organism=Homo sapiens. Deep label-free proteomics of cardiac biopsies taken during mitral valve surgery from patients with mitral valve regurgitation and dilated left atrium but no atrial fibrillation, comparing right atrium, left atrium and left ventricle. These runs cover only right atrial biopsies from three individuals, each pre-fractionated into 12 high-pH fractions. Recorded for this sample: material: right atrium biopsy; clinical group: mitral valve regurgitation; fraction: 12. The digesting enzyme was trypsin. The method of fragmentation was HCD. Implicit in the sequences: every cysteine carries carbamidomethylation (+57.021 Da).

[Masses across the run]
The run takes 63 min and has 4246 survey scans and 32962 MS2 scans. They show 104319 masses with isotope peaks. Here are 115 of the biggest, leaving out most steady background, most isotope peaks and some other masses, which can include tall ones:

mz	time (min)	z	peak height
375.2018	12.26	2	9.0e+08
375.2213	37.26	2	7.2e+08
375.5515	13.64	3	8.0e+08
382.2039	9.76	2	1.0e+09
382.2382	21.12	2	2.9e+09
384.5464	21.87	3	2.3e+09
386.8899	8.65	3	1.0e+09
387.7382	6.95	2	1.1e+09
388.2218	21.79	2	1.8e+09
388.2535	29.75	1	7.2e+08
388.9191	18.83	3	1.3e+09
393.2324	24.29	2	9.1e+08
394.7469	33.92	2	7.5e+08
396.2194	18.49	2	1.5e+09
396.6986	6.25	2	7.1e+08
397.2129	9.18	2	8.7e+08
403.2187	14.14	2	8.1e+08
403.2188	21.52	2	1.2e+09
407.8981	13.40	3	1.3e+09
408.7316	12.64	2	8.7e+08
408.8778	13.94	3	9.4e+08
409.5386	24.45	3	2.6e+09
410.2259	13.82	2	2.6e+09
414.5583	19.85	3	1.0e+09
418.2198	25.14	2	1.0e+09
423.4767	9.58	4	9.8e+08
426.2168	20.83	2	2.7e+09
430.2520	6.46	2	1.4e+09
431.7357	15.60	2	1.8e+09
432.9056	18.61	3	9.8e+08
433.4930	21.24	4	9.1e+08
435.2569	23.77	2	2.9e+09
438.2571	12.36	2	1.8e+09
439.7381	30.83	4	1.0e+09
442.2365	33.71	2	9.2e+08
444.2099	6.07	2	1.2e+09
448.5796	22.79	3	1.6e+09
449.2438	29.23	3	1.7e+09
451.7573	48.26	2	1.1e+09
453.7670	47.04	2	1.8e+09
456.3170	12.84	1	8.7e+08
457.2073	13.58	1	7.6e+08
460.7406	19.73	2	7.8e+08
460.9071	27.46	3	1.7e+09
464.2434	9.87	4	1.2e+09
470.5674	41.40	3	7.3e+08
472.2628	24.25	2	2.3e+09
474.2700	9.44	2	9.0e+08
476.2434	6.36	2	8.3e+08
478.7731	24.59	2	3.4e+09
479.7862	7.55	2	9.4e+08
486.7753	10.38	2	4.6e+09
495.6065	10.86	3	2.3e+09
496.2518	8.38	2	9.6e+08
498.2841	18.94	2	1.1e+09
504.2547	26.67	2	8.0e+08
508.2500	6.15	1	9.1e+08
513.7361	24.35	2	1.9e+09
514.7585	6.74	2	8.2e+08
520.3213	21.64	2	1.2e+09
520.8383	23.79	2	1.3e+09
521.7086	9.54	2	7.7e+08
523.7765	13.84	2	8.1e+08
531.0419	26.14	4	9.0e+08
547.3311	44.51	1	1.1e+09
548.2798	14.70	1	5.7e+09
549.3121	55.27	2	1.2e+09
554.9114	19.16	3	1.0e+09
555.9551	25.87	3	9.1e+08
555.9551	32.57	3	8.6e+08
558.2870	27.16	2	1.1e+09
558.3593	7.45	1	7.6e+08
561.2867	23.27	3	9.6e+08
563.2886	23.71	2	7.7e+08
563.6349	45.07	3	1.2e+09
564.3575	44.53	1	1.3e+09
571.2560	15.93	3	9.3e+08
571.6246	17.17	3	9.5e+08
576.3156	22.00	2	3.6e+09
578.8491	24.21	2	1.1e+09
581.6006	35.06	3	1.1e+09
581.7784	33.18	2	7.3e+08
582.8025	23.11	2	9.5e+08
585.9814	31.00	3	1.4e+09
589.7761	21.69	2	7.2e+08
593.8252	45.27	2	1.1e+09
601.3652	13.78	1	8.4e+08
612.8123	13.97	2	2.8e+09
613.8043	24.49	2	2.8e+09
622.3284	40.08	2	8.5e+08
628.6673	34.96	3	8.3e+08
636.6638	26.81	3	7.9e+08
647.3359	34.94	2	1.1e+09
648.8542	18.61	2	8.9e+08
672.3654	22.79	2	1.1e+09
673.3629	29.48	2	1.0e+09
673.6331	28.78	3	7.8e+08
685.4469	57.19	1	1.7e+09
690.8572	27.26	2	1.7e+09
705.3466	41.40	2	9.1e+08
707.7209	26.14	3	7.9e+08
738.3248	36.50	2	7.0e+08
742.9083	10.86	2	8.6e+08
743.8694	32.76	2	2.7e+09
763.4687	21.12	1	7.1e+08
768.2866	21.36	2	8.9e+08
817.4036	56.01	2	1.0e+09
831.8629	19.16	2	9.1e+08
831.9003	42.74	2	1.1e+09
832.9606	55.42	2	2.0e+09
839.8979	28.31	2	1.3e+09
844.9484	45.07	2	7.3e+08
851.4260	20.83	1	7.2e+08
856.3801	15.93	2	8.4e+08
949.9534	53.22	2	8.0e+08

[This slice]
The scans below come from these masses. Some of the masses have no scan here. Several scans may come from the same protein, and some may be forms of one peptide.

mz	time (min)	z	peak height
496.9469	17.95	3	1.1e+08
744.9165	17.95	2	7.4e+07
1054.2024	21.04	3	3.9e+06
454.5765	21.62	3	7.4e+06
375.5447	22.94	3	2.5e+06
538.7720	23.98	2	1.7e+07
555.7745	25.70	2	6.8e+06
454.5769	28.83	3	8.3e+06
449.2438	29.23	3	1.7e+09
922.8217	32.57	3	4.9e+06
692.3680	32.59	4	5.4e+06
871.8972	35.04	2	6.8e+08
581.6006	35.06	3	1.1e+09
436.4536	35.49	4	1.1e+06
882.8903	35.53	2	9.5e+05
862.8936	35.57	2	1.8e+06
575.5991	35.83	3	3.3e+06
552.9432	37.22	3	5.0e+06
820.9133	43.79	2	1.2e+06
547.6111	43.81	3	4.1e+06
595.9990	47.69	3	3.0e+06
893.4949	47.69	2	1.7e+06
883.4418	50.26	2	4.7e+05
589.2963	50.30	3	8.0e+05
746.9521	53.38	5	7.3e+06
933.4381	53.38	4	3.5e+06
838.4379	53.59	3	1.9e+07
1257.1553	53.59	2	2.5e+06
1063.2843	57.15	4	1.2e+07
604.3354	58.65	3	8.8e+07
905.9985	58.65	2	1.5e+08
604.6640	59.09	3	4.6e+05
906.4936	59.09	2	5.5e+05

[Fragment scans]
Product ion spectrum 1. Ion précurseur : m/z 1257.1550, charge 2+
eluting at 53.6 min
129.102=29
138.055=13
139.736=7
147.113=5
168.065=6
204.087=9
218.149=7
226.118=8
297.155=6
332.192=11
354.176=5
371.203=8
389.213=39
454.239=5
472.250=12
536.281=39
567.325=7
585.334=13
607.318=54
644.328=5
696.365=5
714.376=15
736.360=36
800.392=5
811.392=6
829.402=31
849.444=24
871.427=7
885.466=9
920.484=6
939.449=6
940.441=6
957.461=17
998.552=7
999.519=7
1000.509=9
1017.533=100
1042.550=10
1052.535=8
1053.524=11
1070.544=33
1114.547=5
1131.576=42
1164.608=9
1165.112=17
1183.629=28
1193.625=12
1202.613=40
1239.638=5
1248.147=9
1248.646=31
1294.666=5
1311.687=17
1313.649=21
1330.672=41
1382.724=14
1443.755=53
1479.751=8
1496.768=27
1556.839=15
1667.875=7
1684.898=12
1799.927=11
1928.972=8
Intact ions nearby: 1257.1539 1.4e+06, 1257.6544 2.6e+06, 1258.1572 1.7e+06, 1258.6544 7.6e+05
Best match: ANKGTLEDQIIQANPALEAFGNAK
Assignment confidence: confident, 99%
Source protein: Myosin-6 (MYH6, P13533)
Annotation: y1-H2O 129.102; y1 147.113; y2 218.149; b3-NH3 297.155; y3 332.192; b4-NH3 354.176; b4 371.203; y4 389.213; b5-H2O 454.239; b5 472.250; y5 536.281; b6-H2O 567.325; b6 585.334; y6 607.318; b7-H2O 696.365; b7 714.376; y7 736.360; b8-H2O 811.392; b8 829.402; y8 849.444; y9 920.484; b9-H2O 939.449; b9-NH3 940.441; b9 957.461; y10-H2O 999.519; y10-NH3 1000.509; y10 1017.533; a10 1042.550; b10-H2O 1052.535; b10-NH3 1053.524; b10 1070.544; y11-NH3 1114.547; y11 1131.576; y22++ 1164.608; y22++ M+1 1165.112; b11 1183.629; y12 1202.613; precursor-H2O++ 1248.147; precursor-NH3++ 1248.646; b12-NH3 1294.666; b12 1311.687; y13-NH3 1313.649; y13 1330.672; b13 1382.724; y14 1443.755; b14-NH3 1479.751; b14 1496.768; y15 1556.839; y16-NH3 1667.875; y16 1684.898; y17 1799.927; y18 1928.972

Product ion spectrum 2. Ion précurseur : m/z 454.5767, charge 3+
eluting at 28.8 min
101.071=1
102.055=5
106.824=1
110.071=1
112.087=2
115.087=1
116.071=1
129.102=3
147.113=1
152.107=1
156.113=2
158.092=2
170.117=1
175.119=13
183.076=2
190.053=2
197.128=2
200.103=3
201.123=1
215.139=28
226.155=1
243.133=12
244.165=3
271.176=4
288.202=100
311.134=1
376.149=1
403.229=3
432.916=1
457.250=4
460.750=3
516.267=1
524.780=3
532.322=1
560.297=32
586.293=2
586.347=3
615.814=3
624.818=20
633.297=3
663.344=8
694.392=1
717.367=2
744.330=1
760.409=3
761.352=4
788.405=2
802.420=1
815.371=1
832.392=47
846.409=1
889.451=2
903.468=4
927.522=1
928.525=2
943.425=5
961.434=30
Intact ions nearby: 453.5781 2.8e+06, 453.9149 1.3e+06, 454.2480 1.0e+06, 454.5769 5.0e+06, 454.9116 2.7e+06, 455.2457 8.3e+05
Best match: LEAQTRP(+15.99)FDIR
Assignment confidence: likely, 75%
Other contenders: other, unlikely, 25%
Source protein: Myosin-6 (MYH6, P13533), if the peptide is right
Annotation: Q immonium 101.071; E immonium 102.055; R-NH3 immonium 112.087; y1-NH3 158.092; y1 175.119; AQ internal 200.103; a2 215.139; b2 243.133; y2-NH3 271.176; y2 288.202; P(+15.99)FD internal 376.149; y3 403.229; AQTR internal 457.250; y7++ 460.750; y8-NH3++ 516.267; y8++ 524.780; y9++ 560.297; y10-H2O++ 615.814; y10++ 624.818; y5 663.344; y6-NH3 802.420; y7-NH3 903.468

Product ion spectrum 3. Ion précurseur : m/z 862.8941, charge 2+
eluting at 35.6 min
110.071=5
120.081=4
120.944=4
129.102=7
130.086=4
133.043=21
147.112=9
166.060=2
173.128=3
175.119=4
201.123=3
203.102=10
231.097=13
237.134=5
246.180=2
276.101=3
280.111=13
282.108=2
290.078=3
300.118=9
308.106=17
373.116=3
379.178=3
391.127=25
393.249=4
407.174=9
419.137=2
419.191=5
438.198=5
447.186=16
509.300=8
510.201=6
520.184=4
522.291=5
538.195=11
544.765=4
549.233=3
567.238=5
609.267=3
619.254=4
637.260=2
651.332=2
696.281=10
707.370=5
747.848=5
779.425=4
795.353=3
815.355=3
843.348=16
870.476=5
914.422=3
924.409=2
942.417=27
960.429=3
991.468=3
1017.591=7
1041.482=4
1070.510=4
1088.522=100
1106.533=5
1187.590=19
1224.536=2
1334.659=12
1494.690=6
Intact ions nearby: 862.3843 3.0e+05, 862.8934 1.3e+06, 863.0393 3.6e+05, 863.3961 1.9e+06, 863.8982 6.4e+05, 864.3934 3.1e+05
Best match: TECFVPD(-18.01)DKEEFVK
Assignment confidence: possible, 45%
Other contenders: TECFVPDD(-18.01)KEEFVK, possible, 45%
Source protein: Myosin-6 (MYH6, P13533)
Annotation (top candidate): F immonium 120.081; y1-H2O 129.102; y1-NH3 130.086; C(cam) immonium 133.043; y1 147.112; a2 203.102; b2 231.097; y2 246.180; CF-CO internal 280.111; EC internal 290.078; CF internal 308.106; b3-H2O 373.116; b3 391.127; y3 393.249; CFV internal 407.174; PD(-18.01)DK internal 438.198; a4 510.201; b4-H2O 520.184; y4 522.291; b4 538.195; y9++ 544.765; PD(-18.01)DKE internal 567.238; a5 609.267; b5-H2O 619.254; b5 637.260; y5 651.332; PD(-18.01)DKEE internal 696.281; y12++ 747.848; y6 779.425; y8 991.468; y9-H2O 1070.510; y9 1088.522; y10 1187.590; y11 1334.659; y12 1494.690

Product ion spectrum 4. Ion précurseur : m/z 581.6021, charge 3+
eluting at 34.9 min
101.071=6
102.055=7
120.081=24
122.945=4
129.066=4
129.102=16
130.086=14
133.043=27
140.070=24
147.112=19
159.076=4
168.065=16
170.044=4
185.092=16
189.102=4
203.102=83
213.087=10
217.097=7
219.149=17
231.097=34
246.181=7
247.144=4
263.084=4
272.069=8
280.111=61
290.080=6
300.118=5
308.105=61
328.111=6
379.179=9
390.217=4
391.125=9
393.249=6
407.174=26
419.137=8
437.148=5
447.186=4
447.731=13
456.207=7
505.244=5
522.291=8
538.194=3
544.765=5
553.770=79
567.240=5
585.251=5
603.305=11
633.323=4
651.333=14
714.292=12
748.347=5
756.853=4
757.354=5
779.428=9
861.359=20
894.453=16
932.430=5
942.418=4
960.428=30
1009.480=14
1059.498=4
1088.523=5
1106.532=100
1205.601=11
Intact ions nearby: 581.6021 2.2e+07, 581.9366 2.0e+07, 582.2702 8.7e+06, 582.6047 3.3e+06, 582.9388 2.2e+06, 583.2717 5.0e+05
Best match: TECFVPDDKEEFVK
Assignment confidence: confident, 99%
Source protein: Myosin-6 (MYH6, P13533)
Annotation: E immonium 102.055; F immonium 120.081; y1-H2O 129.102; y1-NH3 130.086; C(cam) immonium 133.043; y1 147.112; a2 203.102; b2-H2O 213.087; FV-CO internal 219.149; b2 231.097; y2 246.181; FV internal 247.144; EC-H2O internal 272.069; CF-CO internal 280.111; EC internal 290.080; CF internal 308.105; PDD internal 328.111; y6++ 390.217; b3 391.125; y3 393.249; CFV internal 407.174; ECF-H2O internal 419.137; ECF internal 437.148; y7++ 447.731; PDDK internal 456.207; y8++ 505.244; y4 522.291; b4 538.194; y9-H2O++ 544.765; y9++ 553.770; PDDKE internal 585.251; y10++ 603.305; y5-H2O 633.323; y5 651.333; PDDKEE internal 714.292; y12-NH3++ 748.347; y12++ 756.853; y12++ M+1 757.354; y6 779.428; y7 894.453; y8 1009.480; y9-H2O 1088.523; y9 1106.532; y10 1205.601

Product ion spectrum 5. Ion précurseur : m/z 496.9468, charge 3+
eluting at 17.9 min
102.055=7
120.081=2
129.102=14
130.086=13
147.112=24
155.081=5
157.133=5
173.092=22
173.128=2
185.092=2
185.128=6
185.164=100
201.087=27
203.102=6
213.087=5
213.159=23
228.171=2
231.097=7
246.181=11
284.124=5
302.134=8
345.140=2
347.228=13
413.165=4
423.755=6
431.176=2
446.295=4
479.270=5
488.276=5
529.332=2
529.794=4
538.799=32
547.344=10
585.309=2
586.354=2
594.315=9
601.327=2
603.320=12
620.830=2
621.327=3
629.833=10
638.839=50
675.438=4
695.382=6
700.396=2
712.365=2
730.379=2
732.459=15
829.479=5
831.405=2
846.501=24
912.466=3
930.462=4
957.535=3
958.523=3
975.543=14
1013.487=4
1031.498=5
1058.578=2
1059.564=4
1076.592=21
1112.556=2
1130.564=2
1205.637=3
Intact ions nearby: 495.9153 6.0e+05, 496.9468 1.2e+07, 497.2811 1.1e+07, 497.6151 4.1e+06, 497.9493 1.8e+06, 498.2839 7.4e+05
Best match: VIAETENGKTVTVK
Assignment confidence: confident, 99%
Source protein: Myosin-6 (MYH6, P13533)
Annotation: E immonium 102.055; y1-H2O 129.102; y1-NH3 130.086; y1 147.112; IA-CO internal 157.133; AE-CO internal 173.092; IA internal 185.128; a2 185.164; AE internal 201.087; ET-CO internal 203.102; ET-H2O internal 213.087; b2 213.159; y2-H2O 228.171; ET internal 231.097; y2 246.181; AET-H2O internal 284.124; AET internal 302.134; TEN internal 345.140; y3 347.228; y8++ 423.755; AETE internal 431.176; y4 446.295; y9-H2O++ 479.270; y9++ 488.276; y5-H2O 529.332; y10-H2O++ 529.794; y10++ 538.799; y5 547.344; y11-H2O++ 594.315; y11++ 603.320; y12-H2O++ 629.833; y12++ 638.839; y6 675.438; y13++ 695.382; y7 732.459; y8-NH3 829.479; y8 846.501; y9-H2O 957.535; y9-NH3 958.523; y9 975.543; y10-H2O 1058.578; y10-NH3 1059.564; y10 1076.592; y11 1205.637

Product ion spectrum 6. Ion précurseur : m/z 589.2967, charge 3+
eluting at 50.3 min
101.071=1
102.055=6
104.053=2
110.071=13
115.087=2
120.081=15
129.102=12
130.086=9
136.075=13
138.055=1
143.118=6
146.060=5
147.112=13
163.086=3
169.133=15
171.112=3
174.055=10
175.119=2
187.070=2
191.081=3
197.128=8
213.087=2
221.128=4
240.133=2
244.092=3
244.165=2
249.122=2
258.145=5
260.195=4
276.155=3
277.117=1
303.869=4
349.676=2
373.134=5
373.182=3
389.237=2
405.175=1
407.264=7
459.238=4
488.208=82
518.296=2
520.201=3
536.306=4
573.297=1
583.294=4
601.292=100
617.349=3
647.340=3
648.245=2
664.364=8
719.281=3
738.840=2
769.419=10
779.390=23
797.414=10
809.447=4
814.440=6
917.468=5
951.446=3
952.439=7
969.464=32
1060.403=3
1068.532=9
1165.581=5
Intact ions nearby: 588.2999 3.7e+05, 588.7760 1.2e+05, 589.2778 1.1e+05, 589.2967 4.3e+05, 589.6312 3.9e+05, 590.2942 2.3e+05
Best match: RTDDIPVW(+3.99)DQEFLK
Assignment confidence: probable, 90%
Source protein: S-phase kinase-associated protein 1 (SKP1, P63208)
Annotation: Q immonium 101.071; E immonium 102.055; F immonium 120.081; y1-H2O 129.102; y1-NH3 130.086; y1 147.112; PV-CO internal 169.133; PV internal 197.128; DQ internal 244.092; EF-CO internal 249.122; y2 260.195; EF internal 277.117; b6++ 349.676; DQE internal 373.134; b3 373.182; VW(+3.99)D internal 405.175; y3 407.264; b4 488.208; y4-H2O 518.296; DQEF internal 520.201; y4 536.306; a5 573.297; y9++ 583.294; b5 601.292; y5-NH3 647.340; y5 664.364; a7 769.419; y6 779.390; b7 797.414; y7-H2O 951.446; y7-NH3 952.439; y7 969.464; y8 1068.532; y9 1165.581

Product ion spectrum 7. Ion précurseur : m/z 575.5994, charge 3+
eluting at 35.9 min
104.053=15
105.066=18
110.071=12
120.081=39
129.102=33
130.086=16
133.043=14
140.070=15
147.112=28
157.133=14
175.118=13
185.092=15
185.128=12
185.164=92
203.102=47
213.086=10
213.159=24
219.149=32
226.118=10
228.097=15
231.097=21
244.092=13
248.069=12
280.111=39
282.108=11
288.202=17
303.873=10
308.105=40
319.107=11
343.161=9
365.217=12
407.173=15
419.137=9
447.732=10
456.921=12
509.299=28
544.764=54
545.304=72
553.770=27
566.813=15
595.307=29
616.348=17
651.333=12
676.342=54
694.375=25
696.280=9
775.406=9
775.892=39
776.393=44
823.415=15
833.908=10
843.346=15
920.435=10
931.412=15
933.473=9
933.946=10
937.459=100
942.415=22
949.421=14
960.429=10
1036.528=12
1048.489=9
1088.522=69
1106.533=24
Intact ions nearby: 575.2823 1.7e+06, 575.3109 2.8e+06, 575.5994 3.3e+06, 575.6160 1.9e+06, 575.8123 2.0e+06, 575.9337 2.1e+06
Best match: unidentified

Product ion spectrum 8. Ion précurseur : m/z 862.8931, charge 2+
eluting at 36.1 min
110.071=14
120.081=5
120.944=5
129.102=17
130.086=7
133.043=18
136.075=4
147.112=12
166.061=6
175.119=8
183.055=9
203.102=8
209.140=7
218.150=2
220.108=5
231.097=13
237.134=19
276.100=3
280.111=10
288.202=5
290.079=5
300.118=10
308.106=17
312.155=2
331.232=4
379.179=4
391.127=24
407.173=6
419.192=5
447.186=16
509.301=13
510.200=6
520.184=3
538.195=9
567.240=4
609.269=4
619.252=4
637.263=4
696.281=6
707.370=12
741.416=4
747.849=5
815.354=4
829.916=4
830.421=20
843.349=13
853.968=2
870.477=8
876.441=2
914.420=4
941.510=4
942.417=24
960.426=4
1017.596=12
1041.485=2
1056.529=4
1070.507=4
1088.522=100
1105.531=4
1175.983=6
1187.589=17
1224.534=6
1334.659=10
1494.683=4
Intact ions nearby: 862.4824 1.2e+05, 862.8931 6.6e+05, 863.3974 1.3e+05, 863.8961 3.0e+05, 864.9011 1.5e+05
Best match: TECFVPDD(-18.01)KEEFVK
Assignment confidence: unlikely, 25%
Other contenders: TECFVPD(-18.01)DKEEFVK, unlikely, 10%; other, likely, 65%
Source protein: Myosin-6 (MYH6, P13533), if the peptide is right
Annotation (top candidate): F immonium 120.081; y1-H2O 129.102; y1-NH3 130.086; C(cam) immonium 133.043; y1 147.112; a2 203.102; b2 231.097; VPD internal 312.155; b3 391.127; CFV internal 407.173; a4 510.200; b4-H2O 520.184; b4 538.195; PDD(-18.01)KE internal 567.240; a5 609.269; b5-H2O 619.252; b5 637.263; PDD(-18.01)KEE internal 696.281; y12++ 747.849; y7 876.441; y9-H2O 1070.507; y9 1088.522; y10 1187.589; y11 1334.659; y12 1494.683

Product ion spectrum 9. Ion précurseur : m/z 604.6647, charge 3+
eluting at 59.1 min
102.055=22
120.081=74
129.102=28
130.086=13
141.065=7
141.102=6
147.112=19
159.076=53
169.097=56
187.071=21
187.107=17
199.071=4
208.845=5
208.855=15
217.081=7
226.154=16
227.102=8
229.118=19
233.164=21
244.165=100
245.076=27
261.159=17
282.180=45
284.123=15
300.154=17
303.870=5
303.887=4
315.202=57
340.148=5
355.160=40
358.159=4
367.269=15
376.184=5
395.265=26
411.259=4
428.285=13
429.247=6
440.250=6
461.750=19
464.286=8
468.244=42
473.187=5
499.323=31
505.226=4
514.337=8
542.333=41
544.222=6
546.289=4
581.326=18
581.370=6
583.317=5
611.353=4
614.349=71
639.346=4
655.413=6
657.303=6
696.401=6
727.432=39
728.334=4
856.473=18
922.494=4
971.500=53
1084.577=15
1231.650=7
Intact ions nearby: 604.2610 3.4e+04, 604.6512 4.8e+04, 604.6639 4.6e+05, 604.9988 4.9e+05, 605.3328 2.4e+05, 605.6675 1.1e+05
Best match: N(+0.98)APAIIFIDELDAIAPK
Assignment confidence: probable, 95%
Source protein: Transitional endoplasmic reticulum ATPase (VCP, P55072)
Annotation: E immonium 102.055; F immonium 120.081; y1-H2O 129.102; y1-NH3 130.086; AP-CO internal 141.102; y1 147.112; a2 159.076; AP internal 169.097; b2 187.071; DE-CO internal 217.081; y2-H2O 226.154; ID internal 229.118; IF-CO internal 233.164; y2 244.165; DE internal 245.076; IF internal 261.159; PAI internal 282.180; b3 284.123; LDA internal 300.154; y3 315.202; IDE-H2O internal 340.148; b4 355.160; IDE internal 358.159; FID internal 376.184; PAII internal 395.265; y4-NH3 411.259; y4 428.285; a5 440.250; b5 468.244; DELD internal 473.187; y5 499.323; FIDE internal 505.226; PAIIF internal 542.333; b6 581.326; y6 614.349; PAIIFI internal 655.413; y7 727.432; y8 856.473; y9 971.500; y10 1084.577; y11 1231.650

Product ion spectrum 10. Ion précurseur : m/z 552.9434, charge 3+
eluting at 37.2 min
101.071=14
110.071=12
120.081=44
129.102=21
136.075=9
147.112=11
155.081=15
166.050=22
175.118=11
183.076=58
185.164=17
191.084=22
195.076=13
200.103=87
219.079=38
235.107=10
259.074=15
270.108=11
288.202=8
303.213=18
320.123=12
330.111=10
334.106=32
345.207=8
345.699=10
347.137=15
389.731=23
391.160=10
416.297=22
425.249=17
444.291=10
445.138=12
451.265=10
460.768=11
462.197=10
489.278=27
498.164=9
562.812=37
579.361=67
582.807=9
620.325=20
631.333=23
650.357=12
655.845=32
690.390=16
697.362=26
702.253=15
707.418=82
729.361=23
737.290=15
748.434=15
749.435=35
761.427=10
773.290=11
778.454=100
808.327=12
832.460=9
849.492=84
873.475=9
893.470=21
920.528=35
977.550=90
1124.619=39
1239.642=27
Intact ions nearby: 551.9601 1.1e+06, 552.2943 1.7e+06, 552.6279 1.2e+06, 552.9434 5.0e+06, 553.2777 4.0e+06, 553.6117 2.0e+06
Best match: AQM(+15.99)ADFGAAAQYLRK
Assignment confidence: confident, 99%
Source protein: Myosin-6 (MYH6, P13533)
Annotation: Q immonium 101.071; F immonium 120.081; y1-H2O 129.102; Y immonium 136.075; y1 147.112; b2-NH3 183.076; M(+15.99)A-CO internal 191.084; b2 200.103; M(+15.99)A internal 219.079; y2 303.213; DFG internal 320.123; b3-NH3 330.111; M(+15.99)AD internal 334.106; y5-NH3++ 345.699; b3 347.137; y6++ 389.731; ADFG internal 391.160; y3 416.297; y7++ 425.249; y8++ 460.768; y9++ 489.278; y10++ 562.812; y4 579.361; y11++ 620.325; y12++ 655.845; y5-NH3 690.390; y13-CH4SO++ 697.362; y5 707.418; y13++ 729.361; b7 737.290; y6-NH3 761.427; y6 778.454; b8 808.327; y7-NH3 832.460; y7 849.492; y8 920.528; y9 977.550; y10 1124.619; y11 1239.642

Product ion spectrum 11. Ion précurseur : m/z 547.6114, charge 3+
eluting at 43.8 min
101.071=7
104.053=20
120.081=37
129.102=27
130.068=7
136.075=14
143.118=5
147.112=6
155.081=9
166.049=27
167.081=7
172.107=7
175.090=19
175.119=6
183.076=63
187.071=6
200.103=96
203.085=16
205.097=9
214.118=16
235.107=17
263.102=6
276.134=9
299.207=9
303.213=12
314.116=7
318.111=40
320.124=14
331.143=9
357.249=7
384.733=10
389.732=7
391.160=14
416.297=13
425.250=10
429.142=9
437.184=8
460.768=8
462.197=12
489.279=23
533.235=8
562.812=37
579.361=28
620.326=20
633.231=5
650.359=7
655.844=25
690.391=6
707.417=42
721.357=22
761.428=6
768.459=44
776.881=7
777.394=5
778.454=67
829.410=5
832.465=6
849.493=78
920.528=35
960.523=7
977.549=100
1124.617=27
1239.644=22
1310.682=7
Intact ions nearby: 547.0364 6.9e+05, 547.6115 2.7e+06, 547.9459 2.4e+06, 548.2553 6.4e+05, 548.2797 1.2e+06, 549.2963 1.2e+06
Compared with scan 10, the neutral mass is about 16.00 Da lighter. Recurring here: scan 10's y8++, y9, y9++, y10, y10++, y11, y11++ and y12++. Shifted by that mass: that scan's b3 to 331.143.
Best match: AQMADFGAAAQYLRK
Assignment confidence: confident, 99%
Source protein: Myosin-6 (MYH6, P13533)
Annotation: Q immonium 101.071; M immonium 104.053; F immonium 120.081; y1-H2O 129.102; Y immonium 136.075; y1 147.112; a2 172.107; MA-CO internal 175.090; b2-NH3 183.076; AD internal 187.071; b2 200.103; MA internal 203.085; FG internal 205.097; AAA internal 214.118; DF-CO internal 235.107; DF internal 263.102; FGA internal 276.134; y2 303.213; b3-NH3 314.116; MAD internal 318.111; DFG internal 320.124; b3 331.143; y6++ 389.732; ADFG internal 391.160; y3 416.297; y7++ 425.250; y8++ 460.768; y9++ 489.279; y10++ 562.812; y4 579.361; y11++ 620.326; y12++ 655.844; y5-NH3 690.391; y5 707.417; y6-NH3 761.428; y14-NH3++ 776.881; y6 778.454; y7-NH3 832.465; y7 849.493; y8 920.528; y9-NH3 960.523; y9 977.549; y10 1124.617; y11 1239.644; y12 1310.682

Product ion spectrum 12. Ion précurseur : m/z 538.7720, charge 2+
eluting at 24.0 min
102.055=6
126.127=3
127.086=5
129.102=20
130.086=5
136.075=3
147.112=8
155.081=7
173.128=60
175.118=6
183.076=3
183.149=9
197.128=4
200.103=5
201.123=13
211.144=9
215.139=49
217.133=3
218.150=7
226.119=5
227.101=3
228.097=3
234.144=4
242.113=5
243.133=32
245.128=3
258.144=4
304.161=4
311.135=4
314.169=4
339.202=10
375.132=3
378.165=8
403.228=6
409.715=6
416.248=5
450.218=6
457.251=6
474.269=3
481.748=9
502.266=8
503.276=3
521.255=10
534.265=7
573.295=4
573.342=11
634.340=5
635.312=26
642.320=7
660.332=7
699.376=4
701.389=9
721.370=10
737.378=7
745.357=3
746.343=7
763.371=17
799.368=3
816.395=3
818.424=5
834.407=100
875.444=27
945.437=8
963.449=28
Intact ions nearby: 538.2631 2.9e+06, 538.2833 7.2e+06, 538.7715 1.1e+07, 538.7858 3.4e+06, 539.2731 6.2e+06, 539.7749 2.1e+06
Best match: LEAQTRPFD
Assignment confidence: confident, 99%
Source protein: Myosin-6 (MYH6, P13533) (or a close relative)
Annotation: E immonium 102.055; AQ internal 200.103; a2 215.139; PF-CO internal 217.133; b2 243.133; PF internal 245.128; b3 314.169; y3 378.165; AQTR internal 457.251; y4 534.265; y5 635.312; b6 699.376; y6-H2O 745.357; y6-NH3 746.343; y6 763.371; y7-H2O 816.395; y7 834.407; y8-H2O 945.437; y8 963.449

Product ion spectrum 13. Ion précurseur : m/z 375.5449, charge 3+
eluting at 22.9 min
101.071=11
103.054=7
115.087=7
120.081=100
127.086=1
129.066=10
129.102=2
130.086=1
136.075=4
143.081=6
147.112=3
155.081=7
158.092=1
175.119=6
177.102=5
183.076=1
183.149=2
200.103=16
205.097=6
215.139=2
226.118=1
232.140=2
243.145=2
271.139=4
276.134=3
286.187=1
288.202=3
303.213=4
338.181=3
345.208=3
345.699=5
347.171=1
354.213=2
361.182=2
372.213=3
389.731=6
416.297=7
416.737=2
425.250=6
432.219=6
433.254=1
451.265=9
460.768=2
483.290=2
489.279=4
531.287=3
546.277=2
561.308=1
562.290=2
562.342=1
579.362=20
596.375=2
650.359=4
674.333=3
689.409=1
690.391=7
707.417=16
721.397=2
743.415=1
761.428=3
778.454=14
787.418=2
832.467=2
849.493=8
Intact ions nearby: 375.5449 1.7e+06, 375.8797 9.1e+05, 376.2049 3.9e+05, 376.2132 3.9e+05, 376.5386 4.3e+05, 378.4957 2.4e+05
Relative to scan 11, this peptide measures about 516.20 Da lighter. The peaks in common include scan 11's y4, y5, y6, y6++, y7, y7++, y8++ and y9++.
Best match: FGAAAQYLRK
Assignment confidence: confident, 99%
Source protein: Myosin-6 (MYH6, P13533)
Annotation: Q immonium 101.071; AA-CO internal 115.087; F immonium 120.081; GA internal 129.066; y1-H2O 129.102; y1-NH3 130.086; Y immonium 136.075; AA internal 143.081; y1 147.112; a2 177.102; AQ internal 200.103; b2 205.097; AAQ internal 271.139; b3 276.134; y2-NH3 286.187; y2 303.213; y5-NH3++ 345.699; b4 347.171; y5++ 354.213; y6++ 389.731; y3 416.297; y7-NH3++ 416.737; y7++ 425.250; YLR internal 433.254; y8++ 460.768; y9++ 489.279; y4 579.362; y5-NH3 690.391; y5 707.417; y6-NH3 761.428; y6 778.454; y7-NH3 832.467; y7 849.493

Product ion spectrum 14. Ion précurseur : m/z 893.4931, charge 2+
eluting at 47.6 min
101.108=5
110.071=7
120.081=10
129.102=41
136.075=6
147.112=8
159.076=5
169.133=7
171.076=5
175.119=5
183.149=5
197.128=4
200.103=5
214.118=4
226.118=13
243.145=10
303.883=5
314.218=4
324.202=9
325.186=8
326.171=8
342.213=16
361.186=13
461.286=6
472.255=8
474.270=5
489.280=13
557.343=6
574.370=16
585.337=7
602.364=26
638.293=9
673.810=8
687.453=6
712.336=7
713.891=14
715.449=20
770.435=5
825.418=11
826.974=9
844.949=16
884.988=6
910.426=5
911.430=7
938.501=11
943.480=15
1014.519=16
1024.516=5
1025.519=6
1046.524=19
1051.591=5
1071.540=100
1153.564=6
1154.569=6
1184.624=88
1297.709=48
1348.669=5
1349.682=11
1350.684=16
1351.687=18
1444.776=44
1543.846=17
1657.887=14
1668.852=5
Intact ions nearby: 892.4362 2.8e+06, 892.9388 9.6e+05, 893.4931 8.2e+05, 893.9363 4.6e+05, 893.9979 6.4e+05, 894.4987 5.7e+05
Best match: KNVFIIGATNRPDIID
Assignment confidence: confident, 99%
Source protein: Transitional endoplasmic reticulum ATPase (VCP, P55072)
Annotation: a1 101.108; F immonium 120.081; NV internal 214.118; b2-NH3 226.118; b2 243.145; a3 314.218; b3-H2O 324.202; b3-NH3 325.186; PDI internal 326.171; b3 342.213; NVF internal 361.186; a4 461.286; NVFI internal 474.270; b4 489.280; a5 574.370; b5-NH3 585.337; b5 602.364; a6 687.453; b13++ 713.891; b6 715.449; b14++ 770.435; b15++ 826.974; precursor-NH3++ 884.988; y8 943.480; y9 1014.519; y10 1071.540; y11 1184.624; y12 1297.709; y13 1444.776; y14 1543.846; y15 1657.887

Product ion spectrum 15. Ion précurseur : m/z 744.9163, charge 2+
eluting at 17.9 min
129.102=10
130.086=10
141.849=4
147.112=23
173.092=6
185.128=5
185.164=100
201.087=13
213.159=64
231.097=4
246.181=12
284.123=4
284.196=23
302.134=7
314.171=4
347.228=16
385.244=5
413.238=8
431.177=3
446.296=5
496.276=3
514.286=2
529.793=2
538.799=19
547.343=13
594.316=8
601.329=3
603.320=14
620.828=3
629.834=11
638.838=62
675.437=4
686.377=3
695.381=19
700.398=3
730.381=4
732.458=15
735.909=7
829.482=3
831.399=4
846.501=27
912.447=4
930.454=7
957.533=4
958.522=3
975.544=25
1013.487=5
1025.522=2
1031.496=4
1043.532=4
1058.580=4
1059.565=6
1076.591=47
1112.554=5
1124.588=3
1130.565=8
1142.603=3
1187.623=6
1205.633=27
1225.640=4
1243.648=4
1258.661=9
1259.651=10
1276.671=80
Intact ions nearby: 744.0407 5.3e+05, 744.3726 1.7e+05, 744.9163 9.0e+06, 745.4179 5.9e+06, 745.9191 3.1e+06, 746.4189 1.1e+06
The same neutral mass as scan 5, at another charge and at about the same time. Shared peaks include scan 5's y8, y9, y10, y10++, y11, y11++, y12++ and y13++.
Best match: VIAETENGKTVTVK
Assignment confidence: confident, 99%
Source protein: Myosin-6 (MYH6, P13533)
Annotation: y1-H2O 129.102; y1-NH3 130.086; y1 147.112; AE-CO internal 173.092; IA internal 185.128; a2 185.164; AE internal 201.087; b2 213.159; ET internal 231.097; y2 246.181; AET-H2O internal 284.123; b3 284.196; AET internal 302.134; IAE internal 314.171; y3 347.228; a4 385.244; b4 413.238; AETE internal 431.177; y4 446.296; b5-H2O 496.276; b5 514.286; y10-H2O++ 529.793; y10++ 538.799; y5 547.343; y11-H2O++ 594.316; y11++ 603.320; y12-H2O++ 629.834; y12++ 638.838; y6 675.437; y13-H2O++ 686.377; y13++ 695.381; y7 732.458; precursor-H2O++ 735.909; y8-NH3 829.482; y8 846.501; y9-H2O 957.533; y9-NH3 958.522; y9 975.544; b10-H2O 1025.522; b10 1043.532; y10-H2O 1058.580; y10-NH3 1059.565; y10 1076.591; b11-H2O 1124.588; b11 1142.603; y11-H2O 1187.623; y11 1205.633; b12-H2O 1225.640; b12 1243.648; y12-H2O 1258.661; y12-NH3 1259.651; y12 1276.671

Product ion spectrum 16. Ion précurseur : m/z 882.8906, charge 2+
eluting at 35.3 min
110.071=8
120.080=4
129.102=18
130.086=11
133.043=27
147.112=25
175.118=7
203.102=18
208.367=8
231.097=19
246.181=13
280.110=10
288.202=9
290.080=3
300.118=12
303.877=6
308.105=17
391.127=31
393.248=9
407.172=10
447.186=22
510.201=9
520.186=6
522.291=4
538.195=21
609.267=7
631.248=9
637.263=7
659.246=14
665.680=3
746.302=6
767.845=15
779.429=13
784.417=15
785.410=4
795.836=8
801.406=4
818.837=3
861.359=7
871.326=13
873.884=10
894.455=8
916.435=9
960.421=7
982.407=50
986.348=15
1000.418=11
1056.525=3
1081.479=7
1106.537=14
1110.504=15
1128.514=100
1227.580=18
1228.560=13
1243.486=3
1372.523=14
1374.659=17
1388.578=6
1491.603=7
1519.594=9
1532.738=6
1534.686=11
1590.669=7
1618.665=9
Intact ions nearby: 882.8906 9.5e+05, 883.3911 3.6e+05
Against scan 4, the neutral mass is about 21.98 Da heavier. Shared peaks include that scan's b3, b4, y1, y2, y3, y4, y6 and y7. Moved by the same mass, divided by the ion's charge: scan 4's y9 to 1128.514, y10 to 1227.580, y12++ to 767.845.
Best match: TECFVPDDKEEFVK with a sodium ion in place of a proton (+21.982 Da) (unlocalised)
Assignment confidence: probable, 90%
Source protein: Myosin-6 (MYH6, P13533)
Annotation: F immonium 120.080; y1-H2O 129.102; y1-NH3 130.086; C(cam) immonium 133.043; y1 147.112; a2 203.102; b2 231.097; y2 246.181; CF-CO internal 280.110; EC internal 290.080; CF internal 308.105; b3 391.127; y3 393.248; CFV internal 407.172; a4 510.201; b4-H2O 520.186; y4 522.291; b4 538.195; a5 609.267; b5 637.263; y12++ 767.845; y6 779.429; b7 871.326; precursor-H2O++ 873.884; y7 894.455; b8 986.348; y9-H2O 1110.504; y9 1128.514; y10 1227.580; b10 1243.486; b11 1372.523; y11 1374.659; a12 1491.603; b12 1519.594; y12 1534.686; a13 1590.669; b13 1618.665

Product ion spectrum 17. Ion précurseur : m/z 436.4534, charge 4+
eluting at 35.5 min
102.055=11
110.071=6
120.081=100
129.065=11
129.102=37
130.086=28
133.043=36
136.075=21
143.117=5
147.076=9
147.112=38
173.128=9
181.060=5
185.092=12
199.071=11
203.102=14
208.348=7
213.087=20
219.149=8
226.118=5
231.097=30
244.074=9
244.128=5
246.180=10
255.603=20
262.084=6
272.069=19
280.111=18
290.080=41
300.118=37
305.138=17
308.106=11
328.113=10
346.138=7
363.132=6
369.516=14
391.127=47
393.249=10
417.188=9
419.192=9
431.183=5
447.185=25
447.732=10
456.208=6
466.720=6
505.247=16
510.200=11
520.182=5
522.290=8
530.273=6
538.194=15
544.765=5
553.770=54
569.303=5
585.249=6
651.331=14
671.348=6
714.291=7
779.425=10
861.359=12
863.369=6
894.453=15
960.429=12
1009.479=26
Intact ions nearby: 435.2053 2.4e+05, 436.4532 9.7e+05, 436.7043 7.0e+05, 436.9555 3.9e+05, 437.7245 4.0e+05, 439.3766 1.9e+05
Same neutral mass as scan 4, in a different charge state. The peaks in common include that scan's y4, y5, y6, y7, y7++, y8, y8++ and y9++.
Best match: TECFVPDDKEEFVK
Assignment confidence: confident, 99%
Source protein: Myosin-6 (MYH6, P13533)
Annotation: E immonium 102.055; F immonium 120.081; y1-H2O 129.102; y1-NH3 130.086; C(cam) immonium 133.043; y1 147.112; a2 203.102; b2-H2O 213.087; b2 231.097; DK internal 244.128; y2 246.180; EC-CO internal 262.084; EC-H2O internal 272.069; CF-CO internal 280.111; EC internal 290.080; CF internal 308.106; PDD internal 328.113; a3 363.132; y9+++ 369.516; b3 391.127; y3 393.249; y7++ 447.732; PDDK internal 456.208; y8++ 505.247; a4 510.200; b4-H2O 520.182; y4 522.290; b4 538.194; y9-H2O++ 544.765; y9++ 553.770; PDDKE internal 585.249; y5 651.331; PDDKEE internal 714.291; y6 779.425; y7 894.453; y8 1009.479

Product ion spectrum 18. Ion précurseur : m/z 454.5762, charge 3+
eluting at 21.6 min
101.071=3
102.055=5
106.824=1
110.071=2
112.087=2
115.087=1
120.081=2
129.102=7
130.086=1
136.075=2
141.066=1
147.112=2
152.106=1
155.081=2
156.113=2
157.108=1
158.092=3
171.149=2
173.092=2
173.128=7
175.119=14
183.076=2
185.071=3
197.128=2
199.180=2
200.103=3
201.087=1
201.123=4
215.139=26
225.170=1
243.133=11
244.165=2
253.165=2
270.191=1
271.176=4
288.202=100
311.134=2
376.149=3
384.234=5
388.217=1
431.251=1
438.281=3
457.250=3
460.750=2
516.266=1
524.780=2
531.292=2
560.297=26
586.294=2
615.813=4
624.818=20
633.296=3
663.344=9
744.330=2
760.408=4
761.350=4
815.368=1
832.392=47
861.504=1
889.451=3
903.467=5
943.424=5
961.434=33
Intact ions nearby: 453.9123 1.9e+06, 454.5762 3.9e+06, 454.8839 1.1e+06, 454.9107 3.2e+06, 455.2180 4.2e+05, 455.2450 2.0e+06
Best match: LEAQTRP(+15.99)FDIR
Assignment confidence: likely, 70%
Other contenders: other, unlikely, 30%
Source protein: Myosin-6 (MYH6, P13533), if the peptide is right
Annotation: Q immonium 101.071; E immonium 102.055; R-NH3 immonium 112.087; F immonium 120.081; y1-H2O 157.108; y1-NH3 158.092; EA-CO internal 173.092; y1 175.119; EA-H2O internal 183.076; AQ internal 200.103; EA internal 201.087; a2 215.139; b2 243.133; y2-H2O 270.191; y2-NH3 271.176; y2 288.202; P(+15.99)FD internal 376.149; AQTR internal 457.250; y7++ 460.750; y8-NH3++ 516.266; y8++ 524.780; y9++ 560.297; y10-H2O++ 615.813; y10++ 624.818; y5 663.344; y7-NH3 903.467

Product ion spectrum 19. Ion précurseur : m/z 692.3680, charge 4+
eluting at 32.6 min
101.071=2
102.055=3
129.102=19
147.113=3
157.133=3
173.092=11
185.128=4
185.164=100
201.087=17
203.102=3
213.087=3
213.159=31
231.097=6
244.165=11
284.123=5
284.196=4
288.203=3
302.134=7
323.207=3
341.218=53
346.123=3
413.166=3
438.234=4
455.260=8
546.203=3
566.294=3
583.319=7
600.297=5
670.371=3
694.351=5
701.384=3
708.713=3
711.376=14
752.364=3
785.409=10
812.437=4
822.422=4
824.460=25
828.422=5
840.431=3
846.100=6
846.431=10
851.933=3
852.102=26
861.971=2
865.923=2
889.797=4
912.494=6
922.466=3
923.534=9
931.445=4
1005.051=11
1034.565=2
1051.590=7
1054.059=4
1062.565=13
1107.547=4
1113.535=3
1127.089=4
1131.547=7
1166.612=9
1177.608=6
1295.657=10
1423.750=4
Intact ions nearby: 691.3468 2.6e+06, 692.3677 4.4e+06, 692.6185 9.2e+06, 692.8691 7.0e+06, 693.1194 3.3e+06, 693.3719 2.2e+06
Compared with scan 5, the neutral mass is about 1277.62 Da heavier. Recurring here: that scan's b2 and y1. Moved by the same mass, divided by the ion's charge: that scan's y8++ to 1062.565 (y19++ here), y9++ to 1127.089 (y20++ here), y10++ to 1177.608 (y21++ here).
Best match: VIAETEN(+0.98)GKTVTVKEDQVLQQNPPK
Assignment confidence: confident, 98%
Source protein: Myosin-6 (MYH6, P13533)
Annotation: Q immonium 101.071; E immonium 102.055; y1-H2O 129.102; y1 147.113; IA-CO internal 157.133; AE-CO internal 173.092; IA internal 185.128; a2 185.164; AE internal 201.087; ET-CO internal 203.102; ET-H2O internal 213.087; b2 213.159; ET internal 231.097; y2 244.165; AET-H2O internal 284.123; b3 284.196; AET internal 302.134; y3-H2O 323.207; y3 341.218; TEN(+0.98) internal 346.123; y4-NH3 438.234; y4 455.260; y5-NH3 566.294; y5 583.319; y18+++ 670.371; y6-NH3 694.351; y19+++ 708.713; y6 711.376; y21+++ 785.409; y14++ 812.437; y7 824.460; y22+++ 828.422; y23+++ 852.102; y15++ 861.971; y24+++ 889.797; y16++ 912.494; b17++ 922.466; y8 923.534; y18++ 1005.051; y9-NH3 1034.565; y9 1051.590; y19-NH3++ 1054.059; y19++ 1062.565; y20++ 1127.089; y10 1166.612; y21++ 1177.608; y11 1295.657; y12 1423.750

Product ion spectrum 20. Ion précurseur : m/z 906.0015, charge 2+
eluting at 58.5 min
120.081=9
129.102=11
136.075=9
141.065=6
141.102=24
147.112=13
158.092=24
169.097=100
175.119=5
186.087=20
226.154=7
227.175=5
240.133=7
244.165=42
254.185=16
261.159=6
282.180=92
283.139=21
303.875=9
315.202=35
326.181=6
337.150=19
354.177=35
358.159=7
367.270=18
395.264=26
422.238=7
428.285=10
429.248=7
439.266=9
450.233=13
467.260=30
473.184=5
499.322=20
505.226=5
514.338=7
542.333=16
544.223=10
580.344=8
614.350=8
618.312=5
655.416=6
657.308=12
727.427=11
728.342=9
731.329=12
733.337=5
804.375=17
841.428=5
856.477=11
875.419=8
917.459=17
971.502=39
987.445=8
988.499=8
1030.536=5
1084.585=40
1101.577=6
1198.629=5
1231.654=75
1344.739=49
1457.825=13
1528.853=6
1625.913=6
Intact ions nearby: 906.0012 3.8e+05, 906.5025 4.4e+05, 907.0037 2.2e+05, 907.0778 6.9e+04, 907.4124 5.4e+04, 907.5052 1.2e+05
Relative to scan 9, the neutral mass is about 0.98 Da lighter. The peaks in common include scan 9's y2, y3, y4, y5, y6, y8, y9 and y11. Moved by the same mass: scan 9's b2 to 186.087, b3 to 283.139, b4 to 354.177, b5 to 467.260, b6 to 580.344.
Best match: NAPAIIFIDELDAIAPK
Assignment confidence: confident, 99%
Source protein: Transitional endoplasmic reticulum ATPase (VCP, P55072)
Annotation: F immonium 120.081; y1-H2O 129.102; AP-CO internal 141.102; y1 147.112; a2 158.092; AP internal 169.097; b2 186.087; y2-H2O 226.154; II internal 227.175; APA internal 240.133; y2 244.165; IF internal 261.159; PAI internal 282.180; b3 283.139; y3 315.202; a4 326.181; b4-NH3 337.150; b4 354.177; IDE internal 358.159; PAII internal 395.264; y4 428.285; a5 439.266; b5-NH3 450.233; b5 467.260; DELD internal 473.184; y5 499.322; FIDE internal 505.226; PAIIF internal 542.333; b6 580.344; y6 614.350; PAIIFI internal 655.416; y8 856.477; y9 971.502; y11 1231.654; y12 1344.739; y13 1457.825; y14 1528.853; y15 1625.913

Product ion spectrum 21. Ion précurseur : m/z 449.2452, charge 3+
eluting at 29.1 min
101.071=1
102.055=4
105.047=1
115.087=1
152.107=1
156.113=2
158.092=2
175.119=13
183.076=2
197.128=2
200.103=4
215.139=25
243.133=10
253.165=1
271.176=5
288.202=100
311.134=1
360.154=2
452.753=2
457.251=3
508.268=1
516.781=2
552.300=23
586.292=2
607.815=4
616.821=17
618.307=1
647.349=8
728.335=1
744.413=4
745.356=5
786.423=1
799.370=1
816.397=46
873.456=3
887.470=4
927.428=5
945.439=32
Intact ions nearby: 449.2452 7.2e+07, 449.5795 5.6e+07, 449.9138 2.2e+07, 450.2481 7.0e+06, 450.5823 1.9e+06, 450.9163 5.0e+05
Best match: LEAQTRPFDIR
Assignment confidence: confident, 99%
Source protein: Myosin-6 (MYH6, P13533)
Annotation: Q immonium 101.071; E immonium 102.055; y1-NH3 158.092; y1 175.119; AQ internal 200.103; a2 215.139; b2 243.133; y2-NH3 271.176; y2 288.202; PFD internal 360.154; y7++ 452.753; AQTR internal 457.251; y8-NH3++ 508.268; y8++ 516.781; y9++ 552.300; y10-H2O++ 607.815; y10++ 616.821; y5 647.349; y6-NH3 786.423; y7-NH3 887.470

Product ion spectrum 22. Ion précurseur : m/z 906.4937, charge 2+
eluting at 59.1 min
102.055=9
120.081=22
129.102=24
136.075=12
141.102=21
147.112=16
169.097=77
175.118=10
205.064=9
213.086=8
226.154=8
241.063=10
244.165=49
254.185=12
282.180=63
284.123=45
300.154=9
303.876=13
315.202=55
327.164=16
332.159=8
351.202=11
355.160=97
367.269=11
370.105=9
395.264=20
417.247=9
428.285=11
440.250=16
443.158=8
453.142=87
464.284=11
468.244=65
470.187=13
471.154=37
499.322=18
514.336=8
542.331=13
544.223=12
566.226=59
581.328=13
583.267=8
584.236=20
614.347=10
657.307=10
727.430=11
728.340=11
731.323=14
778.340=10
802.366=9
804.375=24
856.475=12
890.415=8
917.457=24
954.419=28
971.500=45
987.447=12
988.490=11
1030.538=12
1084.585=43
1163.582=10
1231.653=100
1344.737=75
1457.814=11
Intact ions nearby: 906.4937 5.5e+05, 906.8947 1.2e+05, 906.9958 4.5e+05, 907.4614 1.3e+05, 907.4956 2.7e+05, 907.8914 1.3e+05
Same neutral mass as scan 9, in a different charge state and at about the same time. The peaks in common include scan 9's y4, y5, y6, y7, y8, y9, y10 and y11.
Best match: N(+0.98)APAIIFIDELDAIAPK
Assignment confidence: confident, 98%
Source protein: Transitional endoplasmic reticulum ATPase (VCP, P55072)
Annotation: E immonium 102.055; F immonium 120.081; y1-H2O 129.102; AP-CO internal 141.102; y1 147.112; AP internal 169.097; y2-H2O 226.154; y2 244.165; PAI internal 282.180; b3 284.123; LDA internal 300.154; y3 315.202; a4 327.164; b4 355.160; PAII internal 395.264; y4 428.285; a5 440.250; b5 468.244; y5 499.322; PAIIF internal 542.331; b6 581.328; y6 614.347; y7 727.430; y8 856.475; y9 971.500; y10 1084.585; y11 1231.653; y12 1344.737; y13 1457.814

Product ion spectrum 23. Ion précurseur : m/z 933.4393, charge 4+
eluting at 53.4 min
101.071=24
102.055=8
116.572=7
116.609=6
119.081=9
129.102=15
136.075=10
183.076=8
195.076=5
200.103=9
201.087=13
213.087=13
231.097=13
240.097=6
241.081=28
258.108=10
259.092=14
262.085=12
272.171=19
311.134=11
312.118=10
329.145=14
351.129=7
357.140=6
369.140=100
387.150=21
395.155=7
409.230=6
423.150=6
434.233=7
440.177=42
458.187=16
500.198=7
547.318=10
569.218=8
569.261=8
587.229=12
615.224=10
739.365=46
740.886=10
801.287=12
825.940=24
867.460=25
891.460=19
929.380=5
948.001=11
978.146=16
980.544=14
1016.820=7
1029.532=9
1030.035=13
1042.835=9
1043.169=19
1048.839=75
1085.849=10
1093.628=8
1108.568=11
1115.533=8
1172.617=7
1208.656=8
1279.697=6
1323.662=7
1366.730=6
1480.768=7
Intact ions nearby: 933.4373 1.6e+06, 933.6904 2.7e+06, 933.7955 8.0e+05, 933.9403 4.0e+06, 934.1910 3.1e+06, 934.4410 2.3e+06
Best match: EEQAEPDGTEDADKSAYLMGLNSADLLKGLCHPR
Assignment confidence: confident, 99%
Source protein: Myosin-6 (MYH6, P13533)
Annotation: Q immonium 101.071; a1 102.055; Y immonium 136.075; AE-H2O internal 183.076; QA internal 200.103; AE internal 201.087; PD internal 213.087; a2 231.097; EQ-H2O internal 240.097; b2-H2O 241.081; EQ internal 258.108; b2 259.092; y2 272.171; EQA-H2O internal 311.134; EQA internal 329.145; b3-H2O 369.140; b3 387.150; y3 409.230; y7++ 434.233; b4-H2O 440.177; b4 458.187; PDGTE internal 500.198; y9++ 547.318; b5-H2O 569.218; y4 569.261; b5 587.229; PDGTED internal 615.224; y6 739.365; y13++ 740.886; y15++ 825.940; y7 867.460; y16++ 891.460; y17++ 948.001; y27+++ 978.146; y8 980.544; y18++ 1029.532; y18++ M+1 1030.035; y29+++ 1048.839; y9 1093.628; y20++ 1108.568; y31+++ 1115.533; y21++ 1172.617; y10 1208.656; y11 1279.697; y12 1366.730; y13 1480.768

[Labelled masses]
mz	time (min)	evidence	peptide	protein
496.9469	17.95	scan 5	VIAETENGKTVTVK	MYH6
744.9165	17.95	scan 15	VIAETENGKTVTVK	MYH6
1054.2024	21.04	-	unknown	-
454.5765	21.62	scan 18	LEAQTRP(+15.99)FDIR (uncertain)	MYH6, if the peptide is right
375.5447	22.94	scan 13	FGAAAQYLRK	MYH6
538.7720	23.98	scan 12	LEAQTRPFD	MYH6 (or a close relative)
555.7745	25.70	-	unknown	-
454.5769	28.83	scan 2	LEAQTRP(+15.99)FDIR (uncertain)	MYH6, if the peptide is right
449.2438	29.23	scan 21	LEAQTRPFDIR	MYH6
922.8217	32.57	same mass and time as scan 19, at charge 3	VIAETEN(+0.98)GKTVTVKEDQVLQQNPPK	MYH6
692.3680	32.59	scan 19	VIAETEN(+0.98)GKTVTVKEDQVLQQNPPK	MYH6
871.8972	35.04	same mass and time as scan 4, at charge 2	TECFVPDDKEEFVK	MYH6
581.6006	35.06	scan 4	TECFVPDDKEEFVK	MYH6
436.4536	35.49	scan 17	TECFVPDDKEEFVK	MYH6
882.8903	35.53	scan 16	TECFVPDDKEEFVK plus a sodium ion in place of a proton (+21.982 Da), site not determined	MYH6
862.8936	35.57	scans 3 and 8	TECFVPD(-18.01)DKEEFVK (site uncertain)	MYH6
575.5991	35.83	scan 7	unknown	-
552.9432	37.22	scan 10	AQM(+15.99)ADFGAAAQYLRK	MYH6
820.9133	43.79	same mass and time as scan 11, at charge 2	AQMADFGAAAQYLRK	MYH6
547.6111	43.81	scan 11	AQMADFGAAAQYLRK	MYH6
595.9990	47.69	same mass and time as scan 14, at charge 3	KNVFIIGATNRPDIID	VCP
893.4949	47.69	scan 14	KNVFIIGATNRPDIID	VCP
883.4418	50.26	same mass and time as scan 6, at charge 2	RTDDIPVW(+3.99)DQEFLK	SKP1
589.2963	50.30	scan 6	RTDDIPVW(+3.99)DQEFLK	SKP1
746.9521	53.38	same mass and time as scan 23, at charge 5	EEQAEPDGTEDADKSAYLMGLNSADLLKGLCHPR	MYH6
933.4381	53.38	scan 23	EEQAEPDGTEDADKSAYLMGLNSADLLKGLCHPR	MYH6
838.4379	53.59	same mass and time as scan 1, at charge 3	ANKGTLEDQIIQANPALEAFGNAK	MYH6
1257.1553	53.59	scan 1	ANKGTLEDQIIQANPALEAFGNAK	MYH6
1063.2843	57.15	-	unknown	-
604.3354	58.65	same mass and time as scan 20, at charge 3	NAPAIIFIDELDAIAPK	VCP
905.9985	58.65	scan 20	NAPAIIFIDELDAIAPK	VCP
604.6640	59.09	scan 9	N(+0.98)APAIIFIDELDAIAPK	VCP
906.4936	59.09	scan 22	N(+0.98)APAIIFIDELDAIAPK	VCP

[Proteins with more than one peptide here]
- Scans 1, 3, 4, 5, 10, 11, 12, 13, 15, 16, 17, 19, 21 and 23: 9 peptides of Myosin-6 (MYH6, P13533). These scans cover residues 4-18, 24-48, 59-83, 212-235 and 371-404 of its 1939 residues. 1 of the peptides could also come from a close relative. Scans 2, 8 and 18 may belong here too.
- Scans 9, 14, 20 and 22: 2 peptides of Transitional endoplasmic reticulum ATPase (VCP, P55072). These scans cover residues 296-312 and 615-630 of its 806 residues.